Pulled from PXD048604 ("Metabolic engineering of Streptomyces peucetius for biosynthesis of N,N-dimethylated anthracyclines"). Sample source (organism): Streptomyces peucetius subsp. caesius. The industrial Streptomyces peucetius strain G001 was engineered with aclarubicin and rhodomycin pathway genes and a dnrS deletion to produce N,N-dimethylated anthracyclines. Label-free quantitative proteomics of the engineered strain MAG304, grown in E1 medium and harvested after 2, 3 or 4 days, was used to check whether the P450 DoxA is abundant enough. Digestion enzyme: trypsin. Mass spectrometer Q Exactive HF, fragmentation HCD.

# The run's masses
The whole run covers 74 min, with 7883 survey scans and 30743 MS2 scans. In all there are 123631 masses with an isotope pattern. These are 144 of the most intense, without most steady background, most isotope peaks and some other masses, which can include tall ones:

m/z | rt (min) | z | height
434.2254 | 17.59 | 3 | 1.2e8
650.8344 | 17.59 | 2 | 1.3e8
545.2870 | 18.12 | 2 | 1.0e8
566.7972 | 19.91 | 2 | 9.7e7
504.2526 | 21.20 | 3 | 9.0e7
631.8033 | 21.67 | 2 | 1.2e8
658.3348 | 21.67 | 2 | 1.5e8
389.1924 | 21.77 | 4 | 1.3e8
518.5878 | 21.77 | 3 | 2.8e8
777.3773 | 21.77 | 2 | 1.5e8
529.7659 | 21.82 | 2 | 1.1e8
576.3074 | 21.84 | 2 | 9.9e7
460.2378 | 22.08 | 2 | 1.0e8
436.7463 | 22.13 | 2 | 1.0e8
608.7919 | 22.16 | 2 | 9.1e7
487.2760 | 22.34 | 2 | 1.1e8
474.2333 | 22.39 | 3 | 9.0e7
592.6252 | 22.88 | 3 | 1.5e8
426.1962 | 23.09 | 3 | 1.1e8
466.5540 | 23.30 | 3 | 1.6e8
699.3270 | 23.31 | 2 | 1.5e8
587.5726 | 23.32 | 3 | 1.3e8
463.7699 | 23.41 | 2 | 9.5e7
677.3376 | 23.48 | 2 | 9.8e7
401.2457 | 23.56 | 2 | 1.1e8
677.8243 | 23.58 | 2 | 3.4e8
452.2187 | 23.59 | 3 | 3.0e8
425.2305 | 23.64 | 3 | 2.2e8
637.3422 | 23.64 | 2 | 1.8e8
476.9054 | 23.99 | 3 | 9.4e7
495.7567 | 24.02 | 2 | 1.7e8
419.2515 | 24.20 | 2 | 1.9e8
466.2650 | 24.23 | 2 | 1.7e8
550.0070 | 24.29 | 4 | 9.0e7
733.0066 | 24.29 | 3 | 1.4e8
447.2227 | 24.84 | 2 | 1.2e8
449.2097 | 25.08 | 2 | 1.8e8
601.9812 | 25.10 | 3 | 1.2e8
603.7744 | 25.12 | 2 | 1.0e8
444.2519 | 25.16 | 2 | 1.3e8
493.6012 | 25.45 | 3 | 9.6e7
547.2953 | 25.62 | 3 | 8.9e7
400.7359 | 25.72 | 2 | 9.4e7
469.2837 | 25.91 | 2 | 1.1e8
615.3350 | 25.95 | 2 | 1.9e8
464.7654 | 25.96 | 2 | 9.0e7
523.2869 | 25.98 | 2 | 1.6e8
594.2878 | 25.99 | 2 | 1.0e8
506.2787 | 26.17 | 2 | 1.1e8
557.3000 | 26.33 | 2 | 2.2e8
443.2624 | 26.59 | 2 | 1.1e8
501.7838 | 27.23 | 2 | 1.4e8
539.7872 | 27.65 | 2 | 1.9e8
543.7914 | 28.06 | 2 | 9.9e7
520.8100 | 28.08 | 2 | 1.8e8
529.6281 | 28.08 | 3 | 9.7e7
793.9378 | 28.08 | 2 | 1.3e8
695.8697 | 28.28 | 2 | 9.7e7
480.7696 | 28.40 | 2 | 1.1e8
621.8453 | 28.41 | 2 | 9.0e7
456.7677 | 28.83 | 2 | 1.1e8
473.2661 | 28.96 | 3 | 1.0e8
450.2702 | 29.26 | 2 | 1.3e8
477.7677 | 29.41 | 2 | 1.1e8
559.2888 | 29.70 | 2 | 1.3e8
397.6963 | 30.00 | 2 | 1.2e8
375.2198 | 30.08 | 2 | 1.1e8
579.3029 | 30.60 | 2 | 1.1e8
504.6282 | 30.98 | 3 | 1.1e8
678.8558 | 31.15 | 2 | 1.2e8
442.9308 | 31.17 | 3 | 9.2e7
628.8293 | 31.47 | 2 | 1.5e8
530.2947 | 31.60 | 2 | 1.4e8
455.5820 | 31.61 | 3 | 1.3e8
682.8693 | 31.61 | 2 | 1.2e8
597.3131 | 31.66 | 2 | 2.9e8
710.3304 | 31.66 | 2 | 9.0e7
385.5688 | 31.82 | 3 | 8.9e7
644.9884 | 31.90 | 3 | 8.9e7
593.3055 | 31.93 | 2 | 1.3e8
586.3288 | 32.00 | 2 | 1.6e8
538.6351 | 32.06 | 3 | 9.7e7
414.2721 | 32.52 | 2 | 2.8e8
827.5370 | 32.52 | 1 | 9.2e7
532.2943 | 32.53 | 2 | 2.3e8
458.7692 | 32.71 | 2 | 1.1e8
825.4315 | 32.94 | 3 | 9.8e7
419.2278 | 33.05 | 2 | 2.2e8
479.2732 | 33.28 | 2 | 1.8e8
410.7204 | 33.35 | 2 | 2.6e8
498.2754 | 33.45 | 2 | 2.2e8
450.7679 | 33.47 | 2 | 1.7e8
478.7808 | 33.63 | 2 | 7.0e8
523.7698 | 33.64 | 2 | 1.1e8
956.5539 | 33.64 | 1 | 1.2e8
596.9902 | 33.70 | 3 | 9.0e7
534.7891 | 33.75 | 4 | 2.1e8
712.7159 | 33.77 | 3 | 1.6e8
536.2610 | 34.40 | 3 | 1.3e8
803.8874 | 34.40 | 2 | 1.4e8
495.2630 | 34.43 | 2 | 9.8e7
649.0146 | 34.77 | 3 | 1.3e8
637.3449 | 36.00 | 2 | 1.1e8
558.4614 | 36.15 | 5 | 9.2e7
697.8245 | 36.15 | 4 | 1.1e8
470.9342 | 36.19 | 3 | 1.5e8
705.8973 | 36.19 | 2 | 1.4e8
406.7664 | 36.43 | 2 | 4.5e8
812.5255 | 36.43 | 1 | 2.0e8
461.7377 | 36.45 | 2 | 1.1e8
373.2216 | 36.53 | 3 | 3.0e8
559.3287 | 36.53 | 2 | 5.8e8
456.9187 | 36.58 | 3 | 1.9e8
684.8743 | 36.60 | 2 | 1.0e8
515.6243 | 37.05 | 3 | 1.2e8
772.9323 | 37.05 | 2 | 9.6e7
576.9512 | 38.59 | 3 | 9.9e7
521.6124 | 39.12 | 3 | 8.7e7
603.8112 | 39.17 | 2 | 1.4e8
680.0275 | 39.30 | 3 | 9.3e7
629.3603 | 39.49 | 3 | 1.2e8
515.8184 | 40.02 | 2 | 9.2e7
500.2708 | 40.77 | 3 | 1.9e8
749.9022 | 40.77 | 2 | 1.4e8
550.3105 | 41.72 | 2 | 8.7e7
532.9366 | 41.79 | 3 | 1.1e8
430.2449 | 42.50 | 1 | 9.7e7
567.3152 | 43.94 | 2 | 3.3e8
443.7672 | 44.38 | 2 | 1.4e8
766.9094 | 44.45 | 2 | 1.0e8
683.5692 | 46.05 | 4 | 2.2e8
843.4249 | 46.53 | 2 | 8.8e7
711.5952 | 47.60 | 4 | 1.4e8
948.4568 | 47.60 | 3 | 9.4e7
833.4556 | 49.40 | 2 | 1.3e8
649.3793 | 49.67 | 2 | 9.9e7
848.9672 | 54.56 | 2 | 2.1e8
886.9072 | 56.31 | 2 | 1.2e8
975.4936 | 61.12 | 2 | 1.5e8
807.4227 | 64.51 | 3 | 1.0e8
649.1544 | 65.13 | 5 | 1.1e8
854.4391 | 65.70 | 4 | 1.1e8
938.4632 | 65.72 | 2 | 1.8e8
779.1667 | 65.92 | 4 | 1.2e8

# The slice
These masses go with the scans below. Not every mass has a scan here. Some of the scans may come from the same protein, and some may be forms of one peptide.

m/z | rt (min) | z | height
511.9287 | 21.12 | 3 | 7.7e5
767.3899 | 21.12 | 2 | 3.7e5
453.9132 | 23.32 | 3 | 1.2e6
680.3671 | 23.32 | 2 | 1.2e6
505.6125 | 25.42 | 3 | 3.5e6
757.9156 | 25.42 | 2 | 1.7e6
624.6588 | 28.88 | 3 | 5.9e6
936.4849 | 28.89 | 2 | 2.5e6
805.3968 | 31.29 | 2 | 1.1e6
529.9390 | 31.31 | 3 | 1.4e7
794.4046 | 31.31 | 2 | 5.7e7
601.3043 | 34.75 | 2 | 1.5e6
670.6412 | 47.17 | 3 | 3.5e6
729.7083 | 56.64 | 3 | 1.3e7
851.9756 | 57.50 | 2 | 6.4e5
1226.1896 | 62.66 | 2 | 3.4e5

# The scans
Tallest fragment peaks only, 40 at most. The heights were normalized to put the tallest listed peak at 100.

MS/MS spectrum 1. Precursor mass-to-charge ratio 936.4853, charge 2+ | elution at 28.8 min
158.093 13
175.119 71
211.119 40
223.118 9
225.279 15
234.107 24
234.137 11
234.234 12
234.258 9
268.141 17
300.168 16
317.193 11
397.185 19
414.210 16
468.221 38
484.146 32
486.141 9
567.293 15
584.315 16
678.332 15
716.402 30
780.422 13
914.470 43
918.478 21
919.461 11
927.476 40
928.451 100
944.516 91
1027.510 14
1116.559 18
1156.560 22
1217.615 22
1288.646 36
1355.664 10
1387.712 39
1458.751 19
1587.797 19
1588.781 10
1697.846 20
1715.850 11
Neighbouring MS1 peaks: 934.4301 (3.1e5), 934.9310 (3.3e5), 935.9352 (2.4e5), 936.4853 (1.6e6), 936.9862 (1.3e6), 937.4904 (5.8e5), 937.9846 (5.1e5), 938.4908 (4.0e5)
Labelled peaks: 158.093 is y(1)-NH3 | 175.119 is y(1) | 268.141 is b(2)-NH3 | 300.168 is y(3)-NH3 | 317.193 is y(3) | 397.185 is b(3)-NH3 | 414.210 is b(3) | 468.221 is b(4)-NH3 | 567.293 is b(5)-NH3 | 584.315 is b(5) | 678.332 is b(13) 2+ | 716.402 is y(7) | 927.476 is parent-H2O 2+ | 928.451 is b(9) | 944.516 is y(9) | 1027.510 is b(10) | 1116.559 is y(11) | 1156.560 is b(11) | 1217.615 is y(12) | 1288.646 is y(13) | 1355.664 is b(13) | 1387.712 is y(14) | 1458.751 is y(15) | 1587.797 is y(16) | 1697.846 is b(17)
Likeliest peptide: (cam)-AREAVATGDVEQATVAAR
Reliability: 0.70
Could also be: other (0.30)
Source protein: Small ribosomal subunit protein bS20 (rpsT, A0ABY6I7W6), if the peptide is right

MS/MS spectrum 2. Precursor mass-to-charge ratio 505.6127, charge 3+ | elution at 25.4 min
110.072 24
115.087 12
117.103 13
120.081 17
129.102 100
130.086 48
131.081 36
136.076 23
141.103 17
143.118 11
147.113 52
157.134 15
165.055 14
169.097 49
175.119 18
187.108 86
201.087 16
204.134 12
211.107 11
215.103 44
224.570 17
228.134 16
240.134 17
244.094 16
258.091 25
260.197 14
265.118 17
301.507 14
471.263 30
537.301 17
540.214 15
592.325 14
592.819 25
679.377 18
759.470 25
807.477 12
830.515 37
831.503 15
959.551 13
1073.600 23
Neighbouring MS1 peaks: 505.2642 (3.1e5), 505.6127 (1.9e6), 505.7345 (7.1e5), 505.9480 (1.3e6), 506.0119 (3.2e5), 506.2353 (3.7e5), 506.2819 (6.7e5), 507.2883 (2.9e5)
Labelled peaks: 129.102 is y(1)-H2O | 130.086 is y(1)-NH3 | 147.113 is y(1) | 187.108 is a(2) | 215.103 is b(2) | 260.197 is y(2) | 537.301 is y(10) 2+ | 592.325 is y(11)-H2O 2+ | 592.819 is y(11)-NH3 2+ | 759.470 is y(7) | 830.515 is y(8) | 959.551 is y(9) | 1073.600 is y(10)
Likeliest peptide: VDVQNEAGTKNVIK
Reliability: 0.99
Could also be: nothing close

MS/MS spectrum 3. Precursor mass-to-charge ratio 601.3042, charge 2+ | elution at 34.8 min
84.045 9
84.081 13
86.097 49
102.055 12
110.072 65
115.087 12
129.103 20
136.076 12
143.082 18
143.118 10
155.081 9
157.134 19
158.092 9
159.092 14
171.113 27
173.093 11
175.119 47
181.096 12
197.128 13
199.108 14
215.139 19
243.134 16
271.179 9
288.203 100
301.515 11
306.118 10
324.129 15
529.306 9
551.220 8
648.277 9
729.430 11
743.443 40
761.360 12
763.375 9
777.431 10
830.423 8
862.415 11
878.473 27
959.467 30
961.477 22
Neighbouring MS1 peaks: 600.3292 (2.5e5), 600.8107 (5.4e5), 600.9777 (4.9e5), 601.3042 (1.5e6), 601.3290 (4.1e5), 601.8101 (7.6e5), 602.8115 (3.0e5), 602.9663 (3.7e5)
Labelled peaks: 84.045 is immonium Q-NH3 | 86.097 is immonium L/I | 110.072 is immonium H | 158.092 is y(1)-NH3 | 175.119 is y(1) | 271.179 is y(2)-NH3 | 288.203 is y(2) | 306.118 is b(3)-H2O | 324.129 is b(3) | 777.431 is y(6) | 878.473 is y(7)
Likeliest peptide: DAHTQFVDLR
Reliability: 0.90
Could also be: nothing close

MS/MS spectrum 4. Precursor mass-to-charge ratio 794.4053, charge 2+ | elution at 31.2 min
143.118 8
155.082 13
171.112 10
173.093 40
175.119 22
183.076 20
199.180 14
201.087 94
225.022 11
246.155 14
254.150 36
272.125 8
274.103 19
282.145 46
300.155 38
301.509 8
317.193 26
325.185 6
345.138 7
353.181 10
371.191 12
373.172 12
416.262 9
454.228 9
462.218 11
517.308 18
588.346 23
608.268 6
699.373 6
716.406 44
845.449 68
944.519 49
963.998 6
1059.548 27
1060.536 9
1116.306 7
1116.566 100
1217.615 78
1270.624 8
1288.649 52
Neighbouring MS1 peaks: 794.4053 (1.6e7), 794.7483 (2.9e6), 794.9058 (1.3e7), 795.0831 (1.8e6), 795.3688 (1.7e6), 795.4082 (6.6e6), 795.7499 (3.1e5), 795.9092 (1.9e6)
Labelled peaks: 143.118 is int(AV-CO) | 171.112 is int(AV) | 173.093 is a(2) | 175.119 is y(1) | 183.076 is b(2)-H2O | 201.087 is b(2) | 246.155 is y(2) | 272.125 is int(GDV) | 274.103 is int(TGD) | 282.145 is b(3)-H2O | 300.155 is b(3) | 317.193 is y(3) | 345.138 is int(ATGD) | 353.181 is b(4)-H2O | 371.191 is b(4) | 373.172 is int(TGDV) | 416.262 is y(4) | 454.228 is b(5)-H2O | 517.308 is y(5) | 588.346 is y(6) | 699.373 is y(7)-NH3 | 716.406 is y(7) | 845.449 is y(8) | 944.519 is y(9) | 1059.548 is y(10) | 1116.566 is y(11) | 1217.615 is y(12) | 1288.649 is y(13)
Likeliest peptide: EAVATGDVEQATVAAR
Reliability: 0.99
Could also be: nothing close
Source protein: Small ribosomal subunit protein bS20 (rpsT, A0ABY6I7W6)

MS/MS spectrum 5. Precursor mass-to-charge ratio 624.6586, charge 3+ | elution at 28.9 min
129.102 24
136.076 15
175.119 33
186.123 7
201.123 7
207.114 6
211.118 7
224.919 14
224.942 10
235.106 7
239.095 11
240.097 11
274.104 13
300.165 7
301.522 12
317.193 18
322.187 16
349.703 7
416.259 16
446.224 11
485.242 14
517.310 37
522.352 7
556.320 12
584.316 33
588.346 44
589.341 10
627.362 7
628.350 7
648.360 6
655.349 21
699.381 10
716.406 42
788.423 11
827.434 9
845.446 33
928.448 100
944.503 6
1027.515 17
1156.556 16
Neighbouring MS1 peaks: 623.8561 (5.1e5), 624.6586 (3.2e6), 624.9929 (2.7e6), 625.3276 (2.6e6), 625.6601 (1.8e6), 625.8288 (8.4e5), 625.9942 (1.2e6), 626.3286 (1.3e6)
Labelled peaks: 175.119 is y(1) | 201.123 is int(TV) | 274.104 is int(TGD) | 300.165 is y(3)-NH3 | 317.193 is y(3) | 349.703 is y(7)-H2O 2+ | 416.259 is y(4) | 485.242 is b(4) | 517.310 is y(5) | 556.320 is a(5) | 584.316 is b(5) | 588.346 is y(6) | 655.349 is b(6) | 699.381 is y(7)-NH3 | 716.406 is y(7) | 827.434 is y(8)-H2O | 845.446 is y(8) | 928.448 is b(9) | 1027.515 is b(10) | 1156.556 is b(11)
Likeliest peptide: (cam)-AREAVATGDVEQATVAAR
Reliability: 0.40
Could also be: ARE(cam)AVATGDVEQATVAAR (0.25); other (0.35)
The peaks do not settle the modification site.
Source protein: Small ribosomal subunit protein bS20 (rpsT, A0ABY6I7W6), if the peptide is right

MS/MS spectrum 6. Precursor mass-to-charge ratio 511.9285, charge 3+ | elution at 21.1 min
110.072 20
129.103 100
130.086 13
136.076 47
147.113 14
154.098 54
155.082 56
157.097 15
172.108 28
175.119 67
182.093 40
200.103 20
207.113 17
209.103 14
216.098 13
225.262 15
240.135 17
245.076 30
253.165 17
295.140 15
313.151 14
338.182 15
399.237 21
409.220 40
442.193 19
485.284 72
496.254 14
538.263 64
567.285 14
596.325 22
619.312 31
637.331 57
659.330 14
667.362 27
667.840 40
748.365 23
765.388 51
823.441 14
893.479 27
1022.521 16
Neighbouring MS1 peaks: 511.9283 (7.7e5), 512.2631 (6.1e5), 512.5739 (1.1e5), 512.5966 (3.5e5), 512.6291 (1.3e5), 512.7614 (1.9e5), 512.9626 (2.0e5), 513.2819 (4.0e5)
Labelled peaks: 136.076 is immonium Y | 172.108 is a(2) | 175.119 is y(1) | 182.093 is b(2)-H2O | 200.103 is b(2) | 216.098 is int(SQ) | 295.140 is int(PSQ-H2O) | 313.151 is int(PSQ) | 338.182 is y(2) | 409.220 is y(3) | 442.193 is int(PSQE) | 538.263 is y(4) | 567.285 is y(9)-NH3 2+ | 619.312 is y(10) 2+ | 637.331 is y(5) | 659.330 is y(11)-NH3 2+ | 667.840 is y(11) 2+ | 748.365 is y(6)-NH3 | 765.388 is y(6) | 893.479 is y(7) | 1022.521 is y(8)
Likeliest peptide: QAPSQEKQVEAYR
Reliability: 0.99
Could also be: nothing close

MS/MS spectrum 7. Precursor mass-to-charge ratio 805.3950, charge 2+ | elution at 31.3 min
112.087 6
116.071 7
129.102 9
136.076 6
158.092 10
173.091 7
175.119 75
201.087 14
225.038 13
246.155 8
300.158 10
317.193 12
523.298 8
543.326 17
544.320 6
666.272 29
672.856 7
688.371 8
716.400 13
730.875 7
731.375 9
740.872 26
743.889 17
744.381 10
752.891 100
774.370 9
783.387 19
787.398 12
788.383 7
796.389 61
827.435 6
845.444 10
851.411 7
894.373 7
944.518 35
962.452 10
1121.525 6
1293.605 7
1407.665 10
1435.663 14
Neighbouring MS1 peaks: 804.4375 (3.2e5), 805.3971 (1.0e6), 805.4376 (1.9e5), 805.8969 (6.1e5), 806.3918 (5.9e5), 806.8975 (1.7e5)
Compared with scan 4, the neutral mass is about 21.98 Da heavier. The peaks in common include scan 4's b(2), b(3), y(1), y(2), y(3), y(7), y(8) and y(9).
Labelled peaks: 112.087 is immonium R-NH3 | 158.092 is y(1)-NH3 | 173.091 is a(2) | 175.119 is y(1) | 201.087 is b(2) | 246.155 is y(2) | 300.158 is b(3) | 317.193 is y(3) | 666.272 is b(7) | 716.400 is y(7) | 740.872 is y(15) 2+ | 796.389 is parent-H2O 2+ | 827.435 is y(8)-H2O | 845.444 is y(8) | 894.373 is b(9) | 944.518 is y(9) | 1121.525 is y(11)-NH3 | 1293.605 is b(13) | 1407.665 is a(15) | 1435.663 is b(15)
Likeliest peptide: EAVATGDVEQATVAAR and a sodium ion in place of a proton (+21.982 Da), position not fixed by the fragments
Reliability: 0.90
Could also be: nothing close
Source protein: Small ribosomal subunit protein bS20 (rpsT, A0ABY6I7W6)

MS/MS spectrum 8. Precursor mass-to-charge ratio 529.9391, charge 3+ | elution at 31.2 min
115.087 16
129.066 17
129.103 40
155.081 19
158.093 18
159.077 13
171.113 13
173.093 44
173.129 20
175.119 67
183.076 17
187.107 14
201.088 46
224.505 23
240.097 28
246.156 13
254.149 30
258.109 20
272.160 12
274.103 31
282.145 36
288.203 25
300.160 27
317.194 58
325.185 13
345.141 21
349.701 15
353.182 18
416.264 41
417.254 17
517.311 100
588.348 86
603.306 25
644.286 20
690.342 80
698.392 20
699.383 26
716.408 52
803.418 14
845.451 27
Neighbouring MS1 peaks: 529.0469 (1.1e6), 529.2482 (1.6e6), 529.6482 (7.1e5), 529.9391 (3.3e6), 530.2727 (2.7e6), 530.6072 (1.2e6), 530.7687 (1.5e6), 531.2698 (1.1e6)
Same neutral mass as scan 4, in a different charge state and at about the same time. Recurring here: that scan's y(1), y(2), y(3), y(4), y(5), y(6), y(7) and y(8).
Labelled peaks: 158.093 is y(1)-NH3 | 159.077 is int(TG) | 171.113 is int(AV) | 173.093 is a(2) | 175.119 is y(1) | 183.076 is b(2)-H2O | 201.088 is b(2) | 240.097 is int(EQ-H2O) | 246.156 is y(2) | 258.109 is int(EQ) | 272.160 is a(3) | 274.103 is int(TGD) | 282.145 is b(3)-H2O | 300.160 is b(3) | 317.194 is y(3) | 345.141 is int(ATGD) | 349.701 is y(7)-H2O 2+ | 353.182 is b(4)-H2O | 416.264 is y(4) | 517.311 is y(5) | 588.348 is y(6) | 644.286 is b(7) | 698.392 is y(7)-H2O | 699.383 is y(7)-NH3 | 716.408 is y(7) | 845.451 is y(8)
Likeliest peptide: EAVATGDVEQATVAAR
Reliability: 0.99
Could also be: nothing close
Source protein: Small ribosomal subunit protein bS20 (rpsT, A0ABY6I7W6)

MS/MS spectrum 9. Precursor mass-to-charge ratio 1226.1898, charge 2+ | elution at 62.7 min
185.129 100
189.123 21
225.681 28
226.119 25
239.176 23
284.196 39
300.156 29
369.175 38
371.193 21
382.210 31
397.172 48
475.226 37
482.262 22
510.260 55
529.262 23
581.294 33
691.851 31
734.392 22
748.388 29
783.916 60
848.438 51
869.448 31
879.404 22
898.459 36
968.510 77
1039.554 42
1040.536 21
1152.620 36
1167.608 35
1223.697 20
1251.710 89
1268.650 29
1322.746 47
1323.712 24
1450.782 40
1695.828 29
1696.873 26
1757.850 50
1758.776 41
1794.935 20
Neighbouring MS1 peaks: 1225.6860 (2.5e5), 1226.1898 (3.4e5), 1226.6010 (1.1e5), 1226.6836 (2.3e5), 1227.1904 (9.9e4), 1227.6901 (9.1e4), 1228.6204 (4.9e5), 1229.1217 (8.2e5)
Labelled peaks: 185.129 is b(2) | 189.123 is y(2) | 226.119 is int(PGA) | 284.196 is b(3) | 300.156 is int(AEV) | 371.193 is int(GLAE) | 1039.554 is b(22) 2+ | 1152.620 is b(12) | 1251.710 is b(13) | 1322.746 is b(14) | 1450.782 is b(15)
Likeliest peptide: ALVPGATADRTVVAQTGGLAEVAIAV as its M+1 isotope
Reliability: 0.90
Could also be: nothing close

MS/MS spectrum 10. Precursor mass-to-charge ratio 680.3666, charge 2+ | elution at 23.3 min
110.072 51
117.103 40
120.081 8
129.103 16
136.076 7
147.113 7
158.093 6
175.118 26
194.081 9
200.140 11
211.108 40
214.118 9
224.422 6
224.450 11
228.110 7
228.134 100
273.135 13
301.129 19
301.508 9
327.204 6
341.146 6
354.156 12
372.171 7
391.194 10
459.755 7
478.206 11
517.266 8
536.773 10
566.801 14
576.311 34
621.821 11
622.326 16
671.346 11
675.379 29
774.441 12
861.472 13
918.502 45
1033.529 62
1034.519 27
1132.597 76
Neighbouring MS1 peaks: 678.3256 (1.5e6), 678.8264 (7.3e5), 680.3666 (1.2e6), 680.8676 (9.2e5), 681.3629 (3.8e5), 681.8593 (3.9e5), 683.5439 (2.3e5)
Labelled peaks: 158.093 is y(1)-NH3 | 175.118 is y(1) | 200.140 is a(2) | 211.108 is b(2)-NH3 | 228.134 is b(2) | 327.204 is b(3) | 391.194 is y(3) | 459.755 is y(9) 2+ | 517.266 is y(10) 2+ | 566.801 is y(11) 2+ | 576.311 is y(5) | 621.821 is y(12)-H2O 2+ | 622.326 is y(12)-H2O 2+ M+1 | 675.379 is y(6) | 774.441 is y(7) | 861.472 is y(8) | 918.502 is y(9) | 1033.529 is y(10) | 1132.597 is y(11)
Likeliest peptide: VQVDGSVVGKSER
Reliability: 0.99
Could also be: nothing close

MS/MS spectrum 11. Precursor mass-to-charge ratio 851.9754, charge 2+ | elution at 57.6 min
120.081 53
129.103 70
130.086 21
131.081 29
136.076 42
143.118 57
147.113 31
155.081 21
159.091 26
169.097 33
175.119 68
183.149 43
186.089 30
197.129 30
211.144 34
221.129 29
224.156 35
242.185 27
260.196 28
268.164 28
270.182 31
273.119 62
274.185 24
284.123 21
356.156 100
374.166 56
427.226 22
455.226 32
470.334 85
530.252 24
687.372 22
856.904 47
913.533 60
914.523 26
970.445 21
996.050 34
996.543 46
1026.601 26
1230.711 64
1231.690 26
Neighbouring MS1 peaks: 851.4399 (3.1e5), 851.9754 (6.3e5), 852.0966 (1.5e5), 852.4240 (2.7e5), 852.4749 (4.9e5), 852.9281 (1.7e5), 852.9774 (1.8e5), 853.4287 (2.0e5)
Labelled peaks: 120.081 is immonium F | 129.103 is y(1)-H2O | 130.086 is y(1)-NH3 | 131.081 is a(1) | 147.113 is y(1) | 183.149 is int(PL-CO) | 211.144 is int(PL) | 242.185 is y(2)-H2O | 260.196 is y(2) | 273.119 is b(2) | 356.156 is b(3)-H2O | 374.166 is b(3) | 455.226 is b(4)-H2O | 470.334 is y(4) | 530.252 is b(5) | 913.533 is y(9) | 1026.601 is y(10) | 1230.711 is y(12)
Likeliest peptide: (cam)-TNTVGFIGGVETPLIK
Reliability: 0.70
Could also be: other (0.30)

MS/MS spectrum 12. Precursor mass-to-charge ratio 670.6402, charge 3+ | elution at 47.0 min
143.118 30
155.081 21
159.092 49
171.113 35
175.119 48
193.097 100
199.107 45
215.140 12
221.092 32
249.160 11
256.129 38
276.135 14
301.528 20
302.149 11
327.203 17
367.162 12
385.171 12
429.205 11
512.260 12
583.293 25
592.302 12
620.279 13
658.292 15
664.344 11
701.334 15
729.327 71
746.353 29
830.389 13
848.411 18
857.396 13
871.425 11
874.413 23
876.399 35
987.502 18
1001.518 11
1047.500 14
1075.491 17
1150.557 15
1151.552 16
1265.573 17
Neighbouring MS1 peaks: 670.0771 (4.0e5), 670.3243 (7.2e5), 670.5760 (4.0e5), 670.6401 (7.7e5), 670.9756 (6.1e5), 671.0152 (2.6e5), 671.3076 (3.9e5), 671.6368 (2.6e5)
Labelled peaks: no ion series assigned
Likeliest peptide: no confident match

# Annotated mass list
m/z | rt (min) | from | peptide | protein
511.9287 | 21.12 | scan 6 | QAPSQEKQVEAYR | -
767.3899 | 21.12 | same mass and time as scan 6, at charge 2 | QAPSQEKQVEAYR | -
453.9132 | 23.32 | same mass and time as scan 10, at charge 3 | VQVDGSVVGKSER | -
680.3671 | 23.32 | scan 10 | VQVDGSVVGKSER | -
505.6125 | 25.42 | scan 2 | VDVQNEAGTKNVIK | -
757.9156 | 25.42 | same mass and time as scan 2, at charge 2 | VDVQNEAGTKNVIK | -
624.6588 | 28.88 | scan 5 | (cam)-AREAVATGDVEQATVAAR (only a guess) | rpsT, if the peptide is right
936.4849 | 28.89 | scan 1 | (cam)-AREAVATGDVEQATVAAR (uncertain) | rpsT, if the peptide is right
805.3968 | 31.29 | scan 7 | EAVATGDVEQATVAAR with a sodium ion in place of a proton (+21.982 Da); the site is not settled | rpsT
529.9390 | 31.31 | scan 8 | EAVATGDVEQATVAAR | rpsT
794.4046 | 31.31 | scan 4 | EAVATGDVEQATVAAR | rpsT
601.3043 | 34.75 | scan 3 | DAHTQFVDLR | -
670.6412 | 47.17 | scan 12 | unknown | -
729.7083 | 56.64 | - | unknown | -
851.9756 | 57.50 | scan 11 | (cam)-TNTVGFIGGVETPLIK (uncertain) | -
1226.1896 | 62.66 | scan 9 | ALVPGATADRTVVAQTGGLAEVAIAV as its M+1 isotope | -